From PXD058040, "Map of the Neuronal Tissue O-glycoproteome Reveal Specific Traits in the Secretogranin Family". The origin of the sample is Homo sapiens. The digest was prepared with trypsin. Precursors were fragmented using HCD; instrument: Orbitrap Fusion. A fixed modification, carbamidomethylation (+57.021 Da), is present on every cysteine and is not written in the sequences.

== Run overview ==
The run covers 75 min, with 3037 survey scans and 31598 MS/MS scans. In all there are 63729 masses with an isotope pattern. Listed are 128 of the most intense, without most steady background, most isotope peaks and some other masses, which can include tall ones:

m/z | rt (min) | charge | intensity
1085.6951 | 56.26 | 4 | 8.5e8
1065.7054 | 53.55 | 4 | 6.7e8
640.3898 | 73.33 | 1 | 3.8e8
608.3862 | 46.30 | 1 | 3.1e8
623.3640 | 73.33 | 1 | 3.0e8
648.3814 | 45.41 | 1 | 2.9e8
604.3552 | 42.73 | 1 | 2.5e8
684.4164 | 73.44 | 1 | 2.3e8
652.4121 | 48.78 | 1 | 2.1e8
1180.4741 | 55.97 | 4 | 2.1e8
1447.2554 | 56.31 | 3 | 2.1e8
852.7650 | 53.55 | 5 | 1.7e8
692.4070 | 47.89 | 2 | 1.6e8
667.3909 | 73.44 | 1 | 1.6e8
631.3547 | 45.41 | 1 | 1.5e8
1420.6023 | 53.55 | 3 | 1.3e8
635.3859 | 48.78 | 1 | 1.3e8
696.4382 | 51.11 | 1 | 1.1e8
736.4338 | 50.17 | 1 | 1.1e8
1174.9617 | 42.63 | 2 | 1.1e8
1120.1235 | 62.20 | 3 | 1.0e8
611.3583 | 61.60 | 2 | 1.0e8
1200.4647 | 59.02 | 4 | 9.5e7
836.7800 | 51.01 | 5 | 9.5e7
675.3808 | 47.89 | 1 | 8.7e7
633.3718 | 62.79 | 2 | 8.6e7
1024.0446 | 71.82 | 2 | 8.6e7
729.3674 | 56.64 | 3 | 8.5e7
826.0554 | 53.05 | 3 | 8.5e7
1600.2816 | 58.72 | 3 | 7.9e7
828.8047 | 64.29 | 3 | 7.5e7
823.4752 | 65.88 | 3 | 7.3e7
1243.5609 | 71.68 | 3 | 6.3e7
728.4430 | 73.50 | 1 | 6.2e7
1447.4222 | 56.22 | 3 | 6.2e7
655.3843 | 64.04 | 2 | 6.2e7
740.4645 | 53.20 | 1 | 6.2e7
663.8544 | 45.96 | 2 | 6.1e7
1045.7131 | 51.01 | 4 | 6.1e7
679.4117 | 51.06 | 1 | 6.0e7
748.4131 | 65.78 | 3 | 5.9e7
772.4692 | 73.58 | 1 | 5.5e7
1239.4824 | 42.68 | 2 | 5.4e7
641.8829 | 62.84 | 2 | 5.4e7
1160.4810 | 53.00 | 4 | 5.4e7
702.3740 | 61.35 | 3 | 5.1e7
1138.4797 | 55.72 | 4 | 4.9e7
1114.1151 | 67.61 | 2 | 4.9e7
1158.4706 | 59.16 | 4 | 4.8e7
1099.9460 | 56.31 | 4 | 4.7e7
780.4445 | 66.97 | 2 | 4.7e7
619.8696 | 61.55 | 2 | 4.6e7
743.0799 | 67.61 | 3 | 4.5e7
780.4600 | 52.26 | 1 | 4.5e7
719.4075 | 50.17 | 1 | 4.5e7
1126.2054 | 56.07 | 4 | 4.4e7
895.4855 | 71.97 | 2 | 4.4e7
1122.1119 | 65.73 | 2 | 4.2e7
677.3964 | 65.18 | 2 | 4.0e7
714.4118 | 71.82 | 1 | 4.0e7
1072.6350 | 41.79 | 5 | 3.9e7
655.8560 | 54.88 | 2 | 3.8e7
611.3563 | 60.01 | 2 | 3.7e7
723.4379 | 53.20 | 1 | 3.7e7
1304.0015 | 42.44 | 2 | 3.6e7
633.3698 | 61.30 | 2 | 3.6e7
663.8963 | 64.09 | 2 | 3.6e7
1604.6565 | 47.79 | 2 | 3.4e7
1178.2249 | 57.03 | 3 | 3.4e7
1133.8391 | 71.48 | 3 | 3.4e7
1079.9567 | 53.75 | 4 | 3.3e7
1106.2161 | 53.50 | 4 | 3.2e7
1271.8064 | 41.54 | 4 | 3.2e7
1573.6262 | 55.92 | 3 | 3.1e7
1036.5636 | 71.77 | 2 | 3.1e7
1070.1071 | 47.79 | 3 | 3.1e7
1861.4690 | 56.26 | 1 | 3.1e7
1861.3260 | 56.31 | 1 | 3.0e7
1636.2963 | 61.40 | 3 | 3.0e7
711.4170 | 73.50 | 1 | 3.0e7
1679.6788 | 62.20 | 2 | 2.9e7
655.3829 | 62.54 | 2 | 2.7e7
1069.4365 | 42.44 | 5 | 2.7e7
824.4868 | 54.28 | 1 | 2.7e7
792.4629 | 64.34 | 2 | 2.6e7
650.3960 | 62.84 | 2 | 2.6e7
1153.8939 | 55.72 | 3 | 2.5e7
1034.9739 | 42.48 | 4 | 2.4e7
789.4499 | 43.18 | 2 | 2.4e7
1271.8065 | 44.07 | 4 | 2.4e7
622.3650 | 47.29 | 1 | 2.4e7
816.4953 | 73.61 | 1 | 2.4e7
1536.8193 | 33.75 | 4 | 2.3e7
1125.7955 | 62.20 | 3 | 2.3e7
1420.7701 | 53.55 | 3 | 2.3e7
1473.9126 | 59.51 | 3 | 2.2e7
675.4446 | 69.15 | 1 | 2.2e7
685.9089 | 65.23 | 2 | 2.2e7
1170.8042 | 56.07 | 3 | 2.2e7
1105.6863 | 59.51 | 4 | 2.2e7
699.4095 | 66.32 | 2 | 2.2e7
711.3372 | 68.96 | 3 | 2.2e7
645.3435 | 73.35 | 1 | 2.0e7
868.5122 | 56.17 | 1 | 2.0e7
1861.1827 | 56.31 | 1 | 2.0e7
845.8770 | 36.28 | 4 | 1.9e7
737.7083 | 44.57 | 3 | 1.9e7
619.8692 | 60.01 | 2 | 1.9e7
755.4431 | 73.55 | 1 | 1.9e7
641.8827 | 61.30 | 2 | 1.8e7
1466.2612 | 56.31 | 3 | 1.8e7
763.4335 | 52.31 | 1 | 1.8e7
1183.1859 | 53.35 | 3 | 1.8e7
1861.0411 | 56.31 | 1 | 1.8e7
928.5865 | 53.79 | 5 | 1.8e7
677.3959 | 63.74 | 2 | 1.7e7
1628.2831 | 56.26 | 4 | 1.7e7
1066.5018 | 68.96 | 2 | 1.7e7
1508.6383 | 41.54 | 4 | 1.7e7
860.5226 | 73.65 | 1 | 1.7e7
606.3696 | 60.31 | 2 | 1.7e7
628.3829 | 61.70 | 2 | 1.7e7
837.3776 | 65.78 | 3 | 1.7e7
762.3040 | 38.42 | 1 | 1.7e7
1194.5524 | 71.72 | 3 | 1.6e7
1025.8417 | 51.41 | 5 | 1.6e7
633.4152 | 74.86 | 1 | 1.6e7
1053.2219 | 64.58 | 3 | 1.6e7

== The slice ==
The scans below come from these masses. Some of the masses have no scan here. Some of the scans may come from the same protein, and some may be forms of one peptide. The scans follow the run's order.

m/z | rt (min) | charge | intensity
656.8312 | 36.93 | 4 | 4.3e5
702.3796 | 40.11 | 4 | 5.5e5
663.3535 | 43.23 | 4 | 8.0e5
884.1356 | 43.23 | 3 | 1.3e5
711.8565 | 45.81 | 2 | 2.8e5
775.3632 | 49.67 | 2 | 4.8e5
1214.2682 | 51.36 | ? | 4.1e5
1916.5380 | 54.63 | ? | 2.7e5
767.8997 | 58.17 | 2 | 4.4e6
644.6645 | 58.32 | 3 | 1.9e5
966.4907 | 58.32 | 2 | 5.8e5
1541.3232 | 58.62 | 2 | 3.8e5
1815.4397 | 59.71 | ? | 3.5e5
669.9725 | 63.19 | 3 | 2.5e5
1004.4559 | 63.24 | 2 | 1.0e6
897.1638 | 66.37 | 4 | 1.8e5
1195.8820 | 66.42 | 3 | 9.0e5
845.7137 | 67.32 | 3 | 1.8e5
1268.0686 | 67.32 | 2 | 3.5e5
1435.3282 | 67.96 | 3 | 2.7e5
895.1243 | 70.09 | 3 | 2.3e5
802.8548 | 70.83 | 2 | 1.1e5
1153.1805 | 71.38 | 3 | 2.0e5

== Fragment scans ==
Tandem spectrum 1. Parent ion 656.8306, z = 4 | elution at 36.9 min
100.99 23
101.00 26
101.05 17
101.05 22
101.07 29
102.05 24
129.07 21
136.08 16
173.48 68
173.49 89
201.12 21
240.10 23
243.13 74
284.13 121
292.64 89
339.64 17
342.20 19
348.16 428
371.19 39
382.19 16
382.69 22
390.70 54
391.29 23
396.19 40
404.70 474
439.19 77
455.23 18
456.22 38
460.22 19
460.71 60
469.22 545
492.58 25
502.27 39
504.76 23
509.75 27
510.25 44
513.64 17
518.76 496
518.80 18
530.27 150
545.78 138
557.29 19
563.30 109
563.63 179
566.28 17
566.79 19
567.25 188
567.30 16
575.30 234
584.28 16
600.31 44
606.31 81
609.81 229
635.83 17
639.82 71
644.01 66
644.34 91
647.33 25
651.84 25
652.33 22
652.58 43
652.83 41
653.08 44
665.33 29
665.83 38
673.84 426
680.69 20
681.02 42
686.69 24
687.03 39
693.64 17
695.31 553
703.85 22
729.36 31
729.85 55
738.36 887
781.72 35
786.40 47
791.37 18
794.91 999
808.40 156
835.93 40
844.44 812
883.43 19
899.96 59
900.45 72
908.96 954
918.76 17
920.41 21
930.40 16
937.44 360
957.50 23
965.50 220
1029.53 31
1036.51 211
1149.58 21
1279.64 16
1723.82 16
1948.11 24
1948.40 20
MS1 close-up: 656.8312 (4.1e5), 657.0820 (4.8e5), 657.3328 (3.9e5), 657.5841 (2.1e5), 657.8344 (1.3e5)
First choice: HETAQQLEVLEQQSTSLGQDARR (prob. 99%)
Identified fragments: 794.91 y14^2+; 908.96 y16^2+; 738.36 y13^2+; 844.44 y15^2+; 695.31 b6; 469.22 b8^2+; 518.76 b9^2+; 404.70 b7^2+; 348.16 b6^2+; 673.84 y12^2+; 937.44 b8; 575.30 b10^2+; 609.81 y11^2+; 965.50 y17^2+; 1036.51 b9; 567.25 b5; 563.63 y15^3+ isotope; 808.40 b7; 530.27 y14^3+; 545.78 y10^2+; 284.13 b5^2+; 563.30 y15^3+; 644.34 y17^3+ isotope; 606.31 y16^3+; 439.19 b4; 243.13 internal-LE; 900.45 y16-NH3^2+; 639.82 b11^2+; 644.01 y17^3+; 460.71 b8-NH3^2+; 899.96 y16-H2O^2+; 729.85 y13-NH3^2+; 786.40 y14-NH3^2+; 510.25 b9-NH3^2+; 653.08 prec-NH3^4+ 2nd isotope; 652.58 prec-NH3^4+; 652.83 prec-NH3^4+ isotope; 835.93 y15-NH3^2+; 396.19 b7-NH3^2+; 687.03 y18^3+ isotope; 502.27 y9^2+; 371.19 internal-QLE; 665.83 y12-NH3^2+ isotope; 729.36 y13-H2O^2+; 1029.53 y18^2+; 665.33 y12-NH3^2+; 101.07 imm(Q); 509.75 b9-H2O^2+; 492.58 y13^3+; 102.05 imm(E); 686.69 y18^3+; 652.33 prec-H2O^4+; 703.85 b12^2+; 201.12 internal-SL; 920.41 b8-NH3; 1149.58 b10; 342.20 internal-LEV; 460.22 b8-H2O^2+; 566.79 b10-NH3^2+; 791.37 b7-NH3; 339.64 b6-NH3^2+

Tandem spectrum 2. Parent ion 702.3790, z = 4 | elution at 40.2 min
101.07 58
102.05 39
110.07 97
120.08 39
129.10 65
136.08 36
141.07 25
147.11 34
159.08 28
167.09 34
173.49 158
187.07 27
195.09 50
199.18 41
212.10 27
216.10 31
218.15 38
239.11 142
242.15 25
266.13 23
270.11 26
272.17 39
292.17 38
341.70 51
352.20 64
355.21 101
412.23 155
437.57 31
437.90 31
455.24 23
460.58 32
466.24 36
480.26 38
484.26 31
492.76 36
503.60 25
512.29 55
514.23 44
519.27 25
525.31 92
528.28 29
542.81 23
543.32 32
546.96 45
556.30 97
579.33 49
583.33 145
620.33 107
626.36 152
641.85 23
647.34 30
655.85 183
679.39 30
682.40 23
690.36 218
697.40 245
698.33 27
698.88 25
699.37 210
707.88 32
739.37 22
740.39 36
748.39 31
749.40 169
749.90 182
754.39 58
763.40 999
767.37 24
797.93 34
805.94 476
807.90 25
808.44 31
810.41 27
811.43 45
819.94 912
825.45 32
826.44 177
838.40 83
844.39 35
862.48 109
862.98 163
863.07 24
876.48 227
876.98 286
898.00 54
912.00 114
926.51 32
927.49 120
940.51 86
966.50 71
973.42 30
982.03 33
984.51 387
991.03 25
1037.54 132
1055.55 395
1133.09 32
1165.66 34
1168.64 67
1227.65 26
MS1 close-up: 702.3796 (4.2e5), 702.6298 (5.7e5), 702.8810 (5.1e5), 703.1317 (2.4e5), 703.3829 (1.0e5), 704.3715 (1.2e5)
First choice: RLGGQAVGTRDQASQLLAGTEATLGHAK (prob. 99%)
Identified fragments: 763.40 b15^2+; 819.94 b16^2+; 1055.55 y11; 984.51 y10; 876.98 b17^2+ isotope; 697.40 y7; 876.48 b17^2+; 690.36 b14-H2O^2+; 699.37 b14^2+; 655.85 b13^2+; 826.44 y8; 412.23 y4; 626.36 y6; 583.33 b6; 1037.54 y11-H2O; 927.49 y9; 912.00 b18^2+; 620.33 b12^2+; 355.21 y3; 556.30 b11^2+; 110.07 imm(H); 525.31 y5; 940.51 b19^2+; 966.50 y10-H2O; 1168.64 y12; 129.10 y1-H2O; 101.07 imm(Q); 754.39 b15-H2O^2+; 512.29 b5; 341.70 b7^2+; 195.09 internal-GH; 811.43 b16-NH3^2+; 546.96 b16^3+; 102.05 imm(E); 218.15 y2; 292.17 b6^2+; 740.39 y15-NH3^2+; 492.76 y10^2+; 147.11 y1; 167.09 internal-GH-CO; 982.03 b20-H2O^2+; 1133.09 b23-NH3^2+; 216.10 internal-SQ; 437.90 b13^3+ isotope; 437.57 b13^3+; 679.39 y7-H2O; 647.34 b13-NH3^2+; 528.28 y11^2+; 159.08 internal-GT; 519.27 y11-H2O^2+; 242.15 internal-QL; 141.07 internal-GT-H2O; 991.03 b20^2+; 455.24 y9-H2O^2+; 682.40 b7; 266.13 internal-GHA

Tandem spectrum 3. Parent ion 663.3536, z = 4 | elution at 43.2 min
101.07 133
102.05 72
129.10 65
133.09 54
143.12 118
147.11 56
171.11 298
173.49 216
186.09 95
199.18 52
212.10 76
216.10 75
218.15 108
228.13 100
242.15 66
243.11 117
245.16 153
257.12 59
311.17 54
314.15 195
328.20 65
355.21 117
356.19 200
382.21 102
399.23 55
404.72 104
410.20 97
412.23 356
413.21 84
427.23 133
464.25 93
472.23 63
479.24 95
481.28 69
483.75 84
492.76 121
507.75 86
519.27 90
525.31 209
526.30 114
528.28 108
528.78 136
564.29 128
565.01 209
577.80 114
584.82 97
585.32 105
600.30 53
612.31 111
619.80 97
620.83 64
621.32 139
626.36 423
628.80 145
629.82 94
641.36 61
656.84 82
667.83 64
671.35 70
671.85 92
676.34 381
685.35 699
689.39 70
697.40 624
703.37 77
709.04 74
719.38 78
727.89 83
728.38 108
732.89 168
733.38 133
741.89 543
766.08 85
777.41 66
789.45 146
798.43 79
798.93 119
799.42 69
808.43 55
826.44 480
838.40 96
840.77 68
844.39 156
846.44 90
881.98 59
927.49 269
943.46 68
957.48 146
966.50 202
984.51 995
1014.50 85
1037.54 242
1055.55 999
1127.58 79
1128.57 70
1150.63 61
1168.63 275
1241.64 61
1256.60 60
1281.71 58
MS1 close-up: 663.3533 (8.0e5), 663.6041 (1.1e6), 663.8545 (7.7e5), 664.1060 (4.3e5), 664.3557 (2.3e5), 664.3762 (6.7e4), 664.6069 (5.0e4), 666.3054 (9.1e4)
Against scan 2, this peptide measures about 156.10 Da lighter. Recurring here: scan 2's y7, y8, y9, y10, y10^2+, y11, y11^2+ and y12. Shifted by that mass, divided by the ion's charge: scan 2's b5 to 356.19 (b4 here), b6 to 427.23 (b5 here), b7 to 526.30 (b6 here), b13^2+ to 577.80 (b12^2+ here), b14^2+ to 621.32 (b13^2+ here).
First choice: LGGQAVGTRDQASQLLAGTEATLGHAK (prob. 99%)
Identified fragments: 1055.55 y11; 984.51 y10; 685.35 b14^2+; 697.40 y7; 741.89 b15^2+; 826.44 y8; 626.36 y6; 676.34 b14-H2O^2+; 412.23 y4; 171.11 b2; 1168.63 y12; 927.49 y9; 1037.54 y11-H2O; 525.31 y5; 966.50 y10-H2O; 356.19 b4; 314.15 internal-GGQA; 621.32 b13^2+; 528.78 y11^2+ isotope; 101.07 imm(Q); 427.23 b5; 492.76 y10^2+; 798.93 b16^2+ isotope; 143.12 a2; 243.11 internal-GGQ; 355.21 y3; 577.80 b12^2+; 526.30 b6; 612.31 b13-H2O^2+; 218.15 y2; 528.28 y11^2+; 585.32 y12^2+ isotope; 404.72 y8-H2O^2+; 228.13 b3; 584.82 y12^2+; 410.20 b5-NH3; 186.09 internal-GQ; 464.25 y9^2+; 519.27 y11-H2O^2+; 846.44 y26^3+; 483.75 y10-H2O^2+; 798.43 b16^2+; 216.10 internal-SQ; 709.04 y21^3+; 102.05 imm(E); 242.15 internal-QL; 129.10 y1-H2O; 328.20 a4; 620.83 y25^4+; 1150.63 y12-H2O; 641.36 y13^2+; 257.12 internal-GQA; 1281.71 y13; 147.11 y1; 808.43 y24^3+; 399.23 a5

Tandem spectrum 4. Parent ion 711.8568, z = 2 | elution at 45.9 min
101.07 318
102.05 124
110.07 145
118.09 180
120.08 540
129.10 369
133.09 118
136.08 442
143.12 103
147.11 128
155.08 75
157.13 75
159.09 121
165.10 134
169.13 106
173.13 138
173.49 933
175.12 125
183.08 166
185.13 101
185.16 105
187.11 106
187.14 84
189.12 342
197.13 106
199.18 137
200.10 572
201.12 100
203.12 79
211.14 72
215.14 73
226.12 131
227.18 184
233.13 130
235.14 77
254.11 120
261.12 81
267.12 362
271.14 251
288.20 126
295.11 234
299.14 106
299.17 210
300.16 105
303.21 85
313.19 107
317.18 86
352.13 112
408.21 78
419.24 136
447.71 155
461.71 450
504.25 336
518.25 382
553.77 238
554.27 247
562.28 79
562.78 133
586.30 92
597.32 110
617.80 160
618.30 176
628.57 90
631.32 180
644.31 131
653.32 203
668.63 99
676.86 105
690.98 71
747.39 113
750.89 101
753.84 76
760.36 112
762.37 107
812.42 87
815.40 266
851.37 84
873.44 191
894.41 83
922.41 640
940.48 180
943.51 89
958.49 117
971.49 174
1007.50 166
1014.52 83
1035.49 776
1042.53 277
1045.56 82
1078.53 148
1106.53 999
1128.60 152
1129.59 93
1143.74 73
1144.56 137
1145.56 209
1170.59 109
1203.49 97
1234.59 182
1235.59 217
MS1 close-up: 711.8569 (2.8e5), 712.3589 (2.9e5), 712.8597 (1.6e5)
First choice: M(ox)FGIDRDAIAQAV (prob. 99%)
Identified fragments: 1106.53 b10; 1035.49 b9; 922.41 b8; 120.08 imm(F); 461.71 b8^2+; 518.25 b9^2+; 267.12 a2; 189.12 y2; 101.07 imm(Q); 1042.53 b10-CH4SO; 271.14 internal-AQA; 554.27 b10^2+ isotope; 553.77 b10^2+; 295.11 b2; 1235.59 b11 isotope; 299.17 y3-H2O; 653.32 b12^2+; 1234.59 b11; 118.09 y1; 940.48 y9-H2O; 618.30 b11^2+ isotope; 971.49 b9-CH4SO; 1007.50 a9; 617.80 b11^2+; 1128.60 y11; 1078.53 a10; 644.31 b12-H2O^2+; 958.49 y9; 352.13 b3; 1170.59 b11-CH4SO; 313.19 internal-IAQ; 300.16 y3-NH3; 317.18 y3; 851.37 b7; 894.41 a8

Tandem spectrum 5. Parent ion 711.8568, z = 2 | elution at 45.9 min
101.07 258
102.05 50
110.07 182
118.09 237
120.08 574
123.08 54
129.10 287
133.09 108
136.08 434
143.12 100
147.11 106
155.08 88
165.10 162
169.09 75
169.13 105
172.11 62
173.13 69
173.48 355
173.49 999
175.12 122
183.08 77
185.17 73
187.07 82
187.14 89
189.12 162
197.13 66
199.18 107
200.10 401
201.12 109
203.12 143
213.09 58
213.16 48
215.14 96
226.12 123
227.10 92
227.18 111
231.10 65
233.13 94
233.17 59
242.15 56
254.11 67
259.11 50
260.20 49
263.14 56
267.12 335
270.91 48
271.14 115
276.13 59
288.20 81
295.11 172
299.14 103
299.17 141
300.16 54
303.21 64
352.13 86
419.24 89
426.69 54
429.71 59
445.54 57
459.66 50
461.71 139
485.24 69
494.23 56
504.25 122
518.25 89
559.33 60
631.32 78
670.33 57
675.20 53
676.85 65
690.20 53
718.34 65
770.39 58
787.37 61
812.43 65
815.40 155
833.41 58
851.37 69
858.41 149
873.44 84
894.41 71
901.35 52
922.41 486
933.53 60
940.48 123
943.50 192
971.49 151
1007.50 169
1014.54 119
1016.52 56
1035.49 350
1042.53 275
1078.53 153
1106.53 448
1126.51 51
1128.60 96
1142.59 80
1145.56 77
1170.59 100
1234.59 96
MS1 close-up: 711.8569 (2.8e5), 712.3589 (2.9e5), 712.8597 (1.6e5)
Same precursor as scan 4 and at about the same time. Recurring here: scan 4's b8^2+, b9, b9^2+, b10, b11, y1, y2 and y11.
First choice: M(ox)FGIDRDAIAQAV (prob. 99%)
Identified fragments: 120.08 imm(F); 922.41 b8; 1106.53 b10; 1035.49 b9; 267.12 a2; 1042.53 b10-CH4SO; 101.07 imm(Q); 118.09 y1; 295.11 b2; 1007.50 a9; 189.12 y2; 1078.53 a10; 971.49 b9-CH4SO; 858.41 b8-CH4SO; 299.17 y3-H2O; 461.71 b8^2+; 940.48 y9-H2O; 271.14 internal-AQA; 1170.59 b11-CH4SO; 1128.60 y11; 1234.59 b11; 518.25 b9^2+; 352.13 b3; 894.41 a8; 851.37 b7; 787.37 b7-CH4SO; 300.16 y3-NH3

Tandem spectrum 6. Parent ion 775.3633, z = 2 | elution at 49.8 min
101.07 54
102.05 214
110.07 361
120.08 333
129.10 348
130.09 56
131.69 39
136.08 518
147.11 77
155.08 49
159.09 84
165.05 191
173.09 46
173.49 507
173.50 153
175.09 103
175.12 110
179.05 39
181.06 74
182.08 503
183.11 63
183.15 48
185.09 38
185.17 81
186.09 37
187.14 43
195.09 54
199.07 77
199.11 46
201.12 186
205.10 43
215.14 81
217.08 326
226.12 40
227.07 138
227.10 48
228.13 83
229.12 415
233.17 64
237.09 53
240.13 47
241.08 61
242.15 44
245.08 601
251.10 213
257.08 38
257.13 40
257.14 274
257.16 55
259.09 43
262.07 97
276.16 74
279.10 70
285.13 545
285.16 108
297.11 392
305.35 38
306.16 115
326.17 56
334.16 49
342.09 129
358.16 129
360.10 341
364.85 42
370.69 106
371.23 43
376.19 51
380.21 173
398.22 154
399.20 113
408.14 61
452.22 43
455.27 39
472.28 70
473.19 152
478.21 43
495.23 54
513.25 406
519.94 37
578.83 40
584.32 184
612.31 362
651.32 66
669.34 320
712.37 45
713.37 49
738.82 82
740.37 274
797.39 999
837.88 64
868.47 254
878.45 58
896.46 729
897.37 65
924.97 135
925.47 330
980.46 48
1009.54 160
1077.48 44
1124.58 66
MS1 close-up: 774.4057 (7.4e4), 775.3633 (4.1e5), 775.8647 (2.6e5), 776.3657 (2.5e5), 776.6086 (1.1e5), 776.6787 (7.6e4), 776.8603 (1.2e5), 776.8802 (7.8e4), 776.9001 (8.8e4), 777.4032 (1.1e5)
First choice: HFIDVGAGVIDEDY (prob. 99%)
Identified fragments: 797.39 b8; 896.46 b9; 245.08 internal-DE; 285.13 b2; 136.08 imm(Y); 182.08 y1; 229.12 internal-ID; 513.25 b4; 297.11 y2; 612.31 b5; 110.07 imm(H); 360.10 internal-DED; 120.08 imm(F); 217.08 internal-DE-CO; 669.34 b6; 740.37 b7; 257.14 a2; 868.47 a9; 102.05 imm(E); 201.12 internal-ID-CO; 584.32 a5; 380.21 b3-H2O; 1009.54 b10; 398.22 b3; 473.19 internal-IDED; 227.07 internal-DE-H2O; 342.09 internal-DED-H2O; 358.16 internal-IDE; 399.20 b8^2+; 285.16 internal-VGAG; 370.69 b7^2+; 228.13 internal-VGA; 279.10 y2-H2O; 1124.58 b11; 651.32 b6-H2O; 408.14 y3-H2O; 878.45 b9-H2O; 495.23 b4-H2O; 376.19 internal-FID; 712.37 a7; 186.09 internal-GAG

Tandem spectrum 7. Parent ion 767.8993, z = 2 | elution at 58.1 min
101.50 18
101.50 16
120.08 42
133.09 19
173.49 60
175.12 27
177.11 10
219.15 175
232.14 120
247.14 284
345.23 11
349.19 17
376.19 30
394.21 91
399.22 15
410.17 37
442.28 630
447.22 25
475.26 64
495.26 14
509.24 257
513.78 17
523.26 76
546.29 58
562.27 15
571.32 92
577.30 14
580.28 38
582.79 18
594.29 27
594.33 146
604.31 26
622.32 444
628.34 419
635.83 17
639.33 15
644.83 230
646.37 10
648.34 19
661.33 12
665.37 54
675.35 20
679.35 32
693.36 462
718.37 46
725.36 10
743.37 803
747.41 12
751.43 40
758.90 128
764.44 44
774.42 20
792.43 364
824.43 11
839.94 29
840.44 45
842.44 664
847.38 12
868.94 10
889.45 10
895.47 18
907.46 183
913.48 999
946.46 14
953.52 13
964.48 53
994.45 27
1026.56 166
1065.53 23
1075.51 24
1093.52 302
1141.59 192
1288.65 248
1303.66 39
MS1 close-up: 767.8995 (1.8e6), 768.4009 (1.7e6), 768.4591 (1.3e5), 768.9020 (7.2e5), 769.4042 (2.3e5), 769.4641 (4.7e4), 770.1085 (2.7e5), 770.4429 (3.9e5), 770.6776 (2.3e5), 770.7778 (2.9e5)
First choice: VFFDIAVDGEPLGR (prob. 99%)
Identified fragments: 913.48 y9; 743.37 y7; 842.44 y8; 442.28 y4; 693.36 b6; 622.32 b5; 628.34 y6; 792.43 b7; 1093.52 b10; 247.14 b2; 509.24 b4; 1288.65 y12; 644.83 y12^2+; 1141.59 y11; 907.46 b8; 219.15 a2; 1026.56 y10; 594.33 a5; 758.90 prec-H2O^2+; 232.14 y2; 571.32 y5; 394.21 b3; 523.26 internal-FFDI; 665.37 a6; 964.48 b9; 718.37 y13^2+; 764.44 a7; 120.08 imm(F); 1303.66 b12; 410.17 internal-FFD; 376.19 internal-FDI; 175.12 y1; 604.31 b5-H2O; 447.22 internal-FDIA; 1075.51 b10-H2O; 1065.53 a10; 675.35 b6-H2O; 774.42 b7-H2O; 895.47 y9-H2O; 635.83 y12-H2O^2+; 513.78 y10^2+; 399.22 internal-DIAV; 946.46 b9-H2O; 824.43 y8-H2O; 345.23 y3; 889.45 b8-H2O; 725.36 y7-H2O

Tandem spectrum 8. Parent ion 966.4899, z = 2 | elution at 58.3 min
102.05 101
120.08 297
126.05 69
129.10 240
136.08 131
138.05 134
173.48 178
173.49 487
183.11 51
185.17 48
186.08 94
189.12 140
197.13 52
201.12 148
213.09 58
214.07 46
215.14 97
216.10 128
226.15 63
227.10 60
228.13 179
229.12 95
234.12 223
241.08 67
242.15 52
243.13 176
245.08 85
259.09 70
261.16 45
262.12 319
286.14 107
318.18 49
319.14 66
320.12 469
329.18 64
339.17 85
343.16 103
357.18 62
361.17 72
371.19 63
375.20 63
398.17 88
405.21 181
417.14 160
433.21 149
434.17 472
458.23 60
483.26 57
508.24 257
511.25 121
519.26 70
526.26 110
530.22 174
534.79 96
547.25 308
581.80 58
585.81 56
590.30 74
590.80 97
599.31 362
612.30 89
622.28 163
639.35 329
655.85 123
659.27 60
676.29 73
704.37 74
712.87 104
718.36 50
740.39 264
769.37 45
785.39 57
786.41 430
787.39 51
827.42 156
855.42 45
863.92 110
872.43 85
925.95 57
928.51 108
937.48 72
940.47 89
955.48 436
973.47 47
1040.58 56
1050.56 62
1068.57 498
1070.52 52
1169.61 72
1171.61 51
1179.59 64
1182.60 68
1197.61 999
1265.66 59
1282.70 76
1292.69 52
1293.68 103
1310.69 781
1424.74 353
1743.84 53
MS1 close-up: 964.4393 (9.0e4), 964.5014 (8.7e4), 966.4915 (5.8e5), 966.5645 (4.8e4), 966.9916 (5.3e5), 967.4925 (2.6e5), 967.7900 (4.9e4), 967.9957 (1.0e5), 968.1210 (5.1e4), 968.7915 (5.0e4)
First choice: KPANDITSQLEINFGDLG (prob. 99%)
Identified fragments: 1197.61 b11; 1310.69 b12; 1068.57 b10; 434.17 internal-NFGD; 320.12 internal-FGD; 955.48 b9; 786.41 b14^2+; 599.31 b11^2+; 1424.74 b13; 639.35 b6; 262.12 internal-NF; 120.08 imm(F); 740.39 b7; 508.24 y5; 234.12 internal-NF-CO; 228.13 internal-IN; 243.13 internal-LE; 622.28 y6; 827.42 b8; 433.21 internal-FGDL; 201.12 internal-DI-CO; 189.12 y2; 216.10 internal-SQ; 655.85 b12^2+; 511.25 internal-PANDI; 526.26 b5; 863.92 b16-NH3^2+; 286.14 y3-H2O; 712.87 b13^2+; 1293.68 b12-NH3; 343.16 y4-H2O; 102.05 imm(E); 590.80 b11-NH3^2+; 215.14 internal-IT; 534.79 b10^2+; 229.12 internal-DI; 612.30 internal-PANDIT; 398.17 internal-PAND; 872.43 b16^2+; 339.17 internal-EIN-H2O; 1282.70 a12; 704.37 b13-NH3^2+; 590.30 b11-H2O^2+; 1169.61 a11; 361.17 y4; 937.48 b9-H2O; 319.14 internal-NFG; 329.18 internal-SQL; 226.15 b2; 371.19 internal-QLE; 375.20 internal-INF; 1050.56 b10-H2O; 357.18 internal-EIN; 458.23 internal-SQLE; 1040.58 a10; 1743.84 b16; 1292.69 b12-H2O; 242.15 internal-QL; 197.13 internal-IT-H2O

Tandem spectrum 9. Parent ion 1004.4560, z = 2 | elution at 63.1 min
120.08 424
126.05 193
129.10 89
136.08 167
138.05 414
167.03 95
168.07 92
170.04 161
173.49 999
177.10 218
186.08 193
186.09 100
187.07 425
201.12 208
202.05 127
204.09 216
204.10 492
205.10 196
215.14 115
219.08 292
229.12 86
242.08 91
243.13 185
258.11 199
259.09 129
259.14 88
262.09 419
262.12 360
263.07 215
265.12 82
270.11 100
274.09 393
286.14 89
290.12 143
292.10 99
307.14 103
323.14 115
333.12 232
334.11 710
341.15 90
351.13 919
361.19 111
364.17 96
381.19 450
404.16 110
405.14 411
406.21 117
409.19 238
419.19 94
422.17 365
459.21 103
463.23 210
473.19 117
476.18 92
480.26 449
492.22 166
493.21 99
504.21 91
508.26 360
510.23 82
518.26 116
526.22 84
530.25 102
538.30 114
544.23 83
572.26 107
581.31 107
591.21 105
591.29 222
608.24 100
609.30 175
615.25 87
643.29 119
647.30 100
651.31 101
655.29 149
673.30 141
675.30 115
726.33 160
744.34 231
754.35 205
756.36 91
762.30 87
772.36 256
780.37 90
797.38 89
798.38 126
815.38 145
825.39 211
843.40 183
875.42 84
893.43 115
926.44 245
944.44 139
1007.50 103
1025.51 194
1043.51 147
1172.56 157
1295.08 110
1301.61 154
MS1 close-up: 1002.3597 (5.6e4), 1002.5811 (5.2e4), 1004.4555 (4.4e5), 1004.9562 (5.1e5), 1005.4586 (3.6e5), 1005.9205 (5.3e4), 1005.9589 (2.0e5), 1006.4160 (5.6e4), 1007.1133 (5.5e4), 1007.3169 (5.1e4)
First choice: GFGFVTYATVEEVDAAM(ox)NA (prob. 99%)
Identified fragments: 351.13 y3; 334.11 y3-NH3; 204.10 y2; 381.19 a4; 480.26 a5; 187.07 y2-NH3; 120.08 imm(F); 262.09 internal-M(ox)N; 405.14 y4-NH3; 422.17 y4; 262.12 b3; 508.26 b5; 219.08 internal-AM(ox); 772.36 b7; 926.44 b9-H2O; 409.19 b4; 333.12 y3-H2O; 591.29 b6-H2O; 177.10 a2; 825.39 b8-H2O; 201.12 internal-VT; 754.35 b7-H2O; 258.11 internal-DAA; 205.10 b2; 1025.51 b10-H2O; 843.40 b8; 609.30 b6; 136.08 imm(Y); 1172.56 b11; 1301.61 b12; 1043.51 b10; 290.12 internal-AAM(ox); 944.44 b9; 259.09 internal-EE; 473.19 internal-EEVD; 404.16 y4-H2O; 581.31 a6; 591.21 y6-NH3; 459.21 internal-TVEE; 608.24 y6; 186.09 y2-H2O; 493.21 y5; 476.18 y5-NH3; 286.14 internal-VDA; 229.12 internal-VE; 265.12 internal-TY

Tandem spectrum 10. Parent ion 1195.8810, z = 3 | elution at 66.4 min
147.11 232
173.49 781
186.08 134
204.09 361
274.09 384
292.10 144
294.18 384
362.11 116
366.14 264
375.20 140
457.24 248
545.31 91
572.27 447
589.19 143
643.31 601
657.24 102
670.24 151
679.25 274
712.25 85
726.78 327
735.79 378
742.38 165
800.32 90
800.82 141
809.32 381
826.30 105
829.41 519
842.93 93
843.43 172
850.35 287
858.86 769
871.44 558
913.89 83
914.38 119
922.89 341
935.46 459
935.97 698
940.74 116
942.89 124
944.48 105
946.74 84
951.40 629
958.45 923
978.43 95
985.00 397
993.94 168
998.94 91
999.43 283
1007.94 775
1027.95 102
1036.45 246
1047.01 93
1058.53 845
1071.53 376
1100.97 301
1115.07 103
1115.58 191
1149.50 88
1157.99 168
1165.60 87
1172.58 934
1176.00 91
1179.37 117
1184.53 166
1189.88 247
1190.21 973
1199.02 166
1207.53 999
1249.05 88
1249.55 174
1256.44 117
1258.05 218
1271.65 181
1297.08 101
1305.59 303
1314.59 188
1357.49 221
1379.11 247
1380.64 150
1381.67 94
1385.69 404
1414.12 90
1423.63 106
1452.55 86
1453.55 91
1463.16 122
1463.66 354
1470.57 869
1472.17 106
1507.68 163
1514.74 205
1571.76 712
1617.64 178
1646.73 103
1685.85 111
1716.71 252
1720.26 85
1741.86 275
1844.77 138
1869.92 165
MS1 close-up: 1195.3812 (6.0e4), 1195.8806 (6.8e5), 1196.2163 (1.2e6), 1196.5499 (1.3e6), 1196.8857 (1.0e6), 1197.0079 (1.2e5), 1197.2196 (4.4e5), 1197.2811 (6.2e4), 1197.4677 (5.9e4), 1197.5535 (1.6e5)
First choice: HDSEQDNSDNNTIFVQGLGENVTIESVADYFK (prob. 99%)
Identified fragments: 1207.53 b22^2+; 1190.21 prec-NH3^3+; 1172.58 y10; 958.45 y8; 1470.57 b13; 1058.53 y19^2+; 1007.94 b18^2+; 858.86 b15^2+; 1571.76 y14; 935.97 y17^2+ isotope; 951.40 b17^2+; 643.31 y5; 871.44 y16^2+; 829.41 y7; 935.46 y17^2+; 572.27 y4; 1385.69 y12; 985.00 y18^2+; 294.18 y2; 809.32 b14^2+; 735.79 b13^2+; 1071.53 y9; 1463.66 b27-NH3^2+; 922.89 b16^2+; 726.78 b13-H2O^2+; 1305.59 b24-H2O^2+; 1100.97 b20^2+; 850.35 b15-NH3^2+; 999.43 b18-NH3^2+; 1741.86 y16; 679.25 b12^2+; 1716.71 b15; 457.24 y3; 1379.11 b25^2+; 1189.88 prec-H2O^3+; 1036.45 b19^2+; 147.11 y1; 1357.49 b12; 1258.05 b23^2+; 1514.74 y13; 1115.58 y20^2+ isotope; 1314.59 b24^2+; 1271.65 y11; 1617.64 b14; 1249.55 b23-NH3^2+; 843.43 y15^2+ isotope; 1157.99 b21^2+; 1199.02 b22-NH3^2+; 742.38 y6; 1869.92 y17; 1507.68 b28^2+; 670.24 b12-H2O^2+; 800.82 b14-NH3^2+; 375.20 internal-FVQ; 1844.77 b16; 942.89 b17-NH3^2+; 1463.16 b27-H2O^2+; 914.38 b16-NH3^2+; 1256.44 b11; 1472.17 b27^2+; 826.30 b7; 1646.73 b30^2+; 1115.07 y20^2+; 1027.95 b19-NH3^2+; 842.93 y15^2+; 1453.55 b13-NH3; 998.94 b18-H2O^2+; 1414.12 b26-NH3^2+; 800.32 b14-H2O^2+; 1249.05 b23-H2O^2+; 1165.60 y21^2+; 1452.55 b13-H2O; 1720.26 b31^2+; 712.25 b6; 913.89 b16-H2O^2+

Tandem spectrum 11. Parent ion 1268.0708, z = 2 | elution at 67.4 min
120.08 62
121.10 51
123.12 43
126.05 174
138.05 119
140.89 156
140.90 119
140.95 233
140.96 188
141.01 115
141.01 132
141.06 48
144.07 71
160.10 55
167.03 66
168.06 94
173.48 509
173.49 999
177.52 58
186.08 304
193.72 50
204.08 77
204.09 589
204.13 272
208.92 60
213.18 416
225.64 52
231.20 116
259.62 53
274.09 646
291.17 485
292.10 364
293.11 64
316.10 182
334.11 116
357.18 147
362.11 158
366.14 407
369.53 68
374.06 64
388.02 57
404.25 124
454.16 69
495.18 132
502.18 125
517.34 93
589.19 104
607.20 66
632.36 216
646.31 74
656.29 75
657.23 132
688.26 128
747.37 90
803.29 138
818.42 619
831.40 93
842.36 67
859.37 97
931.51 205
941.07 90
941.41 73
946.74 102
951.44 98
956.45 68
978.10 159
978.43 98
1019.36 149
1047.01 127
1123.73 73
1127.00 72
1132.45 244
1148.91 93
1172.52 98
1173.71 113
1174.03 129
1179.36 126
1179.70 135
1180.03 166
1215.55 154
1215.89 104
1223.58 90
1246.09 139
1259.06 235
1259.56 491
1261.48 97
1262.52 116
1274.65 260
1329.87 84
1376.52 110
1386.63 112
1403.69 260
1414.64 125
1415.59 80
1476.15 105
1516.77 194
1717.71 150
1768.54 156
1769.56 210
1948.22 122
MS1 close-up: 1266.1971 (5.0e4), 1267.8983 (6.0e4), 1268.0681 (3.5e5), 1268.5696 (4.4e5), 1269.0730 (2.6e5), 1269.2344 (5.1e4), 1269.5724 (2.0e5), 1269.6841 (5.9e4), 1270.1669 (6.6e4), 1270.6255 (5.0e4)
First choice: AADEDWDSELEDDLLGEDLLSGK (prob. 99%)
Identified fragments: 818.42 y8; 1259.56 prec-NH3^2+; 291.17 y3; 204.13 y2; 1274.65 y12; 1403.69 y13; 1132.45 b10; 1259.06 prec-H2O^2+; 632.36 y6; 931.51 y9; 1516.77 y14; 1717.71 b15; 1019.36 b9; 803.29 b7; 688.26 b6; 502.18 b5; 404.25 y4; 1376.52 b12; 1261.48 b11; 517.34 y5

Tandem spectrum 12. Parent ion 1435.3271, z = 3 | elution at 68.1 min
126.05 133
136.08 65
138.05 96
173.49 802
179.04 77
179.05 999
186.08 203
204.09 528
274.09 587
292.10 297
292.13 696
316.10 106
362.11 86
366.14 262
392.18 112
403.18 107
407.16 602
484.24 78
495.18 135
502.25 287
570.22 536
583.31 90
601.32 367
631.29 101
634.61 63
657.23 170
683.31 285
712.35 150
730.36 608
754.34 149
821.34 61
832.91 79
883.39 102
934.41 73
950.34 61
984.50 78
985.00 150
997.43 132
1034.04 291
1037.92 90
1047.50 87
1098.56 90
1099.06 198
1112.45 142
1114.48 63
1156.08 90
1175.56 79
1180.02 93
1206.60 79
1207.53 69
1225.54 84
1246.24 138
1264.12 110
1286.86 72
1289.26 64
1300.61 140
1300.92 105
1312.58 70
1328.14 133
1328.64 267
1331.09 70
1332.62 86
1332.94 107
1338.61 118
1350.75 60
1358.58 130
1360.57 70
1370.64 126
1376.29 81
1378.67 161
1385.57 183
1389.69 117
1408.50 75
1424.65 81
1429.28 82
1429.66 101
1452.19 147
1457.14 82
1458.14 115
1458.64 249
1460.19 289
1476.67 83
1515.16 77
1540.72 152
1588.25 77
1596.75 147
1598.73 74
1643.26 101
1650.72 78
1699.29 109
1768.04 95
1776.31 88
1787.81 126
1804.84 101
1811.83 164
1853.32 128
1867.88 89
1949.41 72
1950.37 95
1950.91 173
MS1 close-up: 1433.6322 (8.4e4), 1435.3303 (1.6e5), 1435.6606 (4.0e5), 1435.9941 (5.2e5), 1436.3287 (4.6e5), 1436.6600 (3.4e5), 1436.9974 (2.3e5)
First choice: VSDTVVEPYNATLSIHQLVENTDETYCIDNEALYDIC (prob. 99%)
Identified fragments: 179.05 y1; 292.13 y2; 730.36 b7; 407.16 y3; 570.22 y4; 601.32 b6; 1034.04 b19^2+; 1460.19 b26^2+; 502.25 b5; 683.31 y5; 1328.64 b24^2+ isotope; 1458.64 y24^2+ isotope; 1099.06 b20^2+ isotope; 1385.57 y11; 1378.67 b25^2+; 712.35 b7-H2O; 985.00 b18^2+ isotope; 754.34 y6; 1596.75 b28^2+; 1112.45 y9; 1328.14 b24^2+; 997.43 y8; 1787.81 y30^2+; 1389.69 b13; 1458.14 y24^2+; 392.18 internal-LYD; 403.18 b4; 883.39 y7; 1429.66 prec-NH3^3+; 583.31 b6-H2O; 1098.56 b20^2+; 1867.88 b33^2+; 1225.54 y10; 1175.56 b11; 984.50 b18^2+; 484.24 b5-H2O; 1588.25 b28-NH3^2+; 1949.41 b34^2+; 1207.53 y10-H2O; 136.08 imm(Y)

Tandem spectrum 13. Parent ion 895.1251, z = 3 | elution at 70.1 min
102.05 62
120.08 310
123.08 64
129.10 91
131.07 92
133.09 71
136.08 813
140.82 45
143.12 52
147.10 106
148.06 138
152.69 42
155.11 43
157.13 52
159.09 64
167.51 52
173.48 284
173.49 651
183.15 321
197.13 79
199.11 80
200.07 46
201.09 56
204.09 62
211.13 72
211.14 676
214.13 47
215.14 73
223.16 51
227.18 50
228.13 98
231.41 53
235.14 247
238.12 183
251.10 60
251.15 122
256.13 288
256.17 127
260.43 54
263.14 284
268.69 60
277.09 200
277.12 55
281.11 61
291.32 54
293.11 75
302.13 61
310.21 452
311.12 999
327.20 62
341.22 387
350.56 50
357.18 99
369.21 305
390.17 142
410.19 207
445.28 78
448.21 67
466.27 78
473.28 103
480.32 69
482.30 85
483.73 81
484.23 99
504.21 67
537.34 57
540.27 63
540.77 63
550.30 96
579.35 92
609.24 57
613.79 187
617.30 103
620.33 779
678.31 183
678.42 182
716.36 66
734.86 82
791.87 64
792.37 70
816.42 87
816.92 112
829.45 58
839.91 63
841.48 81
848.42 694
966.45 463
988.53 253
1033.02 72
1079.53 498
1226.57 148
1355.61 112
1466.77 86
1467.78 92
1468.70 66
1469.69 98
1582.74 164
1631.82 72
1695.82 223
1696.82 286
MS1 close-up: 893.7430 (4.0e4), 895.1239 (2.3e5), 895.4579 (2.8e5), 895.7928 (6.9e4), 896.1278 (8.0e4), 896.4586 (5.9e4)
First choice: HLEGLSEEAIM(ox)ELNLPTGIPIVYE (prob. 99%)
Identified fragments: 311.12 y2; 136.08 imm(Y); 620.33 y5; 848.42 b15^2+; 211.14 internal-LP; 1079.53 b10; 966.45 b9; 310.21 internal-PIV; 341.22 internal-LNL; 183.15 internal-LP-CO; 369.21 internal-LPTG; 256.13 internal-PTG; 1696.82 b15 isotope; 263.14 internal-VY; 988.53 y9; 235.14 internal-VY-CO; 1695.82 b15; 410.19 y3; 277.09 internal-M(ox)E; 613.79 b11^2+; 238.12 internal-PTG-H2O; 678.31 b12^2+; 1582.74 b14; 1226.57 b11; 390.17 internal-IM(ox)E; 148.06 y1; 251.15 b2; 1355.61 b12; 473.28 internal-PIVY; 484.23 b9^2+ isotope; 357.18 internal-ELN; 228.13 internal-LN; 550.30 b5; 579.35 internal-PTGIPI; 734.86 b13^2+; 483.73 b9^2+; 199.11 internal-PT; 466.27 internal-PTGIP; 293.11 y2-H2O; 1631.82 b15-CH4SO; 792.37 b14^2+ isotope; 504.21 internal-M(ox)ELN; 448.21 b8^2+; 1468.70 b13; 791.87 b14^2+; 540.27 b10^2+; 102.05 imm(E); 201.09 internal-EA; 223.16 a2

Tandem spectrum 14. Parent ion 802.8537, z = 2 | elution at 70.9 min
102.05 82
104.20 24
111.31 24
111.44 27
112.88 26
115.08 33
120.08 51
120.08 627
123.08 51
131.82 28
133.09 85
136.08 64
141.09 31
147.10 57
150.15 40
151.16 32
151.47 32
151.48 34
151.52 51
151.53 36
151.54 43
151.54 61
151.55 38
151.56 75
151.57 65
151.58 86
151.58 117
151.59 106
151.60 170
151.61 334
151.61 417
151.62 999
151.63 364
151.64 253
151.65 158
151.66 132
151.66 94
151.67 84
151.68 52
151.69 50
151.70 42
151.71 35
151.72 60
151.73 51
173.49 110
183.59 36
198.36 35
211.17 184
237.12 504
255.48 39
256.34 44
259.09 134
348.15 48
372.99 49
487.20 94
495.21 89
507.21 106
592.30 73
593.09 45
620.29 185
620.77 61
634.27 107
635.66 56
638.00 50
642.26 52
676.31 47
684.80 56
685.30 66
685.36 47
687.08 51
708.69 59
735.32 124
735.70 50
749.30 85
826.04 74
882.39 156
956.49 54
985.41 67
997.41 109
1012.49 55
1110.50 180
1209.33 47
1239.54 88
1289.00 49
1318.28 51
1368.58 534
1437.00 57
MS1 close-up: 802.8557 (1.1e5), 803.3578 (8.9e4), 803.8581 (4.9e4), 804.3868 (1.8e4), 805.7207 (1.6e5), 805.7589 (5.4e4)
First choice: LYDDIDFDIEEFA (prob. 99%)
Identified fragments: 120.08 imm(F); 1368.58 b11; 237.12 y2; 620.29 b5; 1110.50 b9; 882.39 b7; 735.32 b6; 997.41 b8; 507.21 b4; 487.20 internal-DIEE; 495.21 y4; 1239.54 b10; 102.05 imm(E); 592.30 a5; 985.41 y8; 136.08 imm(Y); 348.15 y3-H2O

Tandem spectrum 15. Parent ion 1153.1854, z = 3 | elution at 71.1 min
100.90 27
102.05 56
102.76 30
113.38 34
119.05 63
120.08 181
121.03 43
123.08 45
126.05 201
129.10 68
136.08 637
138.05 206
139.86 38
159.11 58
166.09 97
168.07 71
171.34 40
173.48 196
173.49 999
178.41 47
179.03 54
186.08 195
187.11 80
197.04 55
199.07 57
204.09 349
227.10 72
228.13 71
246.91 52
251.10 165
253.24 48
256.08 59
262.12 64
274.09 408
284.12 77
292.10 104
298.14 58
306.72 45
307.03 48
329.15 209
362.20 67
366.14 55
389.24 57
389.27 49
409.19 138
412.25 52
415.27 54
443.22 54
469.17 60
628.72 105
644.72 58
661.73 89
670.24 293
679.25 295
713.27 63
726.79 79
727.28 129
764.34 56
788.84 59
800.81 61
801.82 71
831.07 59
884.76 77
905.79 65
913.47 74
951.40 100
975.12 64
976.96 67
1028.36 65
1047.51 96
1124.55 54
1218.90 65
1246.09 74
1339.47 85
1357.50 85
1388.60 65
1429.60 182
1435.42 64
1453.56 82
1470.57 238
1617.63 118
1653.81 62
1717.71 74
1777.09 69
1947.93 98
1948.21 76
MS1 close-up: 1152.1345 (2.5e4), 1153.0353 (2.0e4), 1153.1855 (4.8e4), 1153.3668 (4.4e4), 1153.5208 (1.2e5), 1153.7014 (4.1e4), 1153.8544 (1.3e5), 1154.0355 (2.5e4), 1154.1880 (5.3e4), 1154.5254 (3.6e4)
Relative to scan 10, the neutral mass is about 128.09 Da lighter. Recurring here: that scan's b12, b12^2+, b13, b14 and b17^2+. Moved by the same mass: scan 10's y3 to 329.15 (y2 here).
First choice: HDSEQDNSDNNTIFVQGLGENVTIESVADYF (prob. 90%)
Identified fragments: 136.08 imm(Y); 679.25 b12^2+; 670.24 b12-H2O^2+; 1470.57 b13; 329.15 y2; 120.08 imm(F); 727.28 b13-NH3^2+; 1617.63 b14; 628.72 b11^2+; 951.40 b17^2+; 166.09 y1; 1357.50 b12; 1339.47 b12-H2O; 1453.56 b13-NH3; 726.79 b13-H2O^2+; 228.13 internal-GLG; 1028.36 b9; 800.81 b14-NH3^2+; 469.17 b4; 102.05 imm(E); 443.22 internal-NNTI

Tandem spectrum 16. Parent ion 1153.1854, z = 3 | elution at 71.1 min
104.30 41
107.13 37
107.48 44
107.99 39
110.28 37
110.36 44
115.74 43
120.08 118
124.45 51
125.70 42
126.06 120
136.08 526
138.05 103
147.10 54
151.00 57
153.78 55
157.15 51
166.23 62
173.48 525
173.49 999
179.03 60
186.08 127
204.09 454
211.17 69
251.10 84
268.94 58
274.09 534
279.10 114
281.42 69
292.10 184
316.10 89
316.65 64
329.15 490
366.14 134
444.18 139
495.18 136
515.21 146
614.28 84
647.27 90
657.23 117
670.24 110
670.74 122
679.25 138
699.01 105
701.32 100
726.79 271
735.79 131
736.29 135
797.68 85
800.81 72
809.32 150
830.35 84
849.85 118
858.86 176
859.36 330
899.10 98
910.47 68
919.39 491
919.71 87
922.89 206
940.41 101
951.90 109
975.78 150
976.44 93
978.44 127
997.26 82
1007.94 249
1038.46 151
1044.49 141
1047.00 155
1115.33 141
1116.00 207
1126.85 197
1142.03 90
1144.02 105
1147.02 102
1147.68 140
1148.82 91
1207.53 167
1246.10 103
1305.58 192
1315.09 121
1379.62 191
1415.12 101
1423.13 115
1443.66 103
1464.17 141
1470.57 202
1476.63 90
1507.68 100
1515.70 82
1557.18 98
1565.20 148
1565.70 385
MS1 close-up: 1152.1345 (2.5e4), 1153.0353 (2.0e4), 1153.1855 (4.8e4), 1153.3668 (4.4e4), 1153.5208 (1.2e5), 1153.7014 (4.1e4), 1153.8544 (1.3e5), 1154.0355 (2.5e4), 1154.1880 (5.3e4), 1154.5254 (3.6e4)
The same precursor as scan 15 and at about the same time. The peaks in common include that scan's b12^2+, b13 and y2.
First choice: HDSEQDNSDNNTIFVQGLGENVTIESVADYF (prob. 90%)
Identified fragments: 136.08 imm(Y); 329.15 y2; 1565.70 b29^2+ isotope; 859.36 b15^2+ isotope; 726.79 b13-H2O^2+; 1007.94 b18^2+; 922.89 b16^2+; 1470.57 b13; 1305.58 b24-H2O^2+; 858.86 b15^2+; 1207.53 b22^2+; 809.32 b14^2+; 1565.20 b29^2+; 515.21 y4; 1044.49 y9; 444.18 y3; 679.25 b12^2+; 736.29 b13^2+ isotope; 735.79 b13^2+; 670.74 b12-H2O^2+ isotope; 120.08 imm(F); 849.85 b15-H2O^2+; 670.24 b12-H2O^2+; 1443.66 y13; 701.32 y6; 1507.68 b28^2+; 830.35 y7; 614.28 y5; 800.81 b14-NH3^2+

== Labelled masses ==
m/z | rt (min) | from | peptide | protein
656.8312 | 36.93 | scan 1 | HETAQQLEVLEQQSTSLGQDARR | LAMA5
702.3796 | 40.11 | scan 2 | RLGGQAVGTRDQASQLLAGTEATLGHAK | LAMA5
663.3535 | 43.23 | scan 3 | LGGQAVGTRDQASQLLAGTEATLGHAK | LAMA5
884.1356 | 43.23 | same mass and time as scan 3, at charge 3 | LGGQAVGTRDQASQLLAGTEATLGHAK | LAMA5
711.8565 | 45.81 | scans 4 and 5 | M(ox)FGIDRDAIAQAV | TKT
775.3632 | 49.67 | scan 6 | HFIDVGAGVIDEDY | DUT
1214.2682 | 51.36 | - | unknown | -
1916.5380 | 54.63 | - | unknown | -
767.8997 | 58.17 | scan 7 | VFFDIAVDGEPLGR | PPIA
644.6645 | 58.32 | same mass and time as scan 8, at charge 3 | KPANDITSQLEINFGDLG | SERBP1
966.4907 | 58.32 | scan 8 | KPANDITSQLEINFGDLG | SERBP1
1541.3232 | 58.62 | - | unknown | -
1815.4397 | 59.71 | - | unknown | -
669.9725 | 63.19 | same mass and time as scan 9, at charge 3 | GFGFVTYATVEEVDAAM(ox)NA | HNRNPA1 (or a close relative)
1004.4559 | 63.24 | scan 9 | GFGFVTYATVEEVDAAM(ox)NA | HNRNPA1 (or a close relative)
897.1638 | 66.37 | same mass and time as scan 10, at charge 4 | HDSEQDNSDNNTIFVQGLGENVTIESVADYFK | FUS
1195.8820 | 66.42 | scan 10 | HDSEQDNSDNNTIFVQGLGENVTIESVADYFK | FUS
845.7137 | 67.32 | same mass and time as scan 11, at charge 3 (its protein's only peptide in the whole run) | AADEDWDSELEDDLLGEDLLSGK | RBM33 (rests on one peptide)
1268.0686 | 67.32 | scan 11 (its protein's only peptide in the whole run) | AADEDWDSELEDDLLGEDLLSGK | RBM33 (rests on one peptide)
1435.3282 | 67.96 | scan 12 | VSDTVVEPYNATLSIHQLVENTDETYCIDNEALYDIC | TUBB3
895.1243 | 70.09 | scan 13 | HLEGLSEEAIM(ox)ELNLPTGIPIVYE | PGAM1
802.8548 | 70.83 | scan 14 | LYDDIDFDIEEFA | CNDP2
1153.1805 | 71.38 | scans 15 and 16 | HDSEQDNSDNNTIFVQGLGENVTIESVADYF | FUS

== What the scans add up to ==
- Scans 1, 2 and 3: 3 peptides of Laminin subunit alpha-5 (LAMA5, O15230). These scans cover residues 2227-2276 of its 3695 residues.
- Scans 10, 15 and 16: 2 peptides of RNA-binding protein FUS (FUS, P35637). These scans cover residues 275-306 of its 526 residues.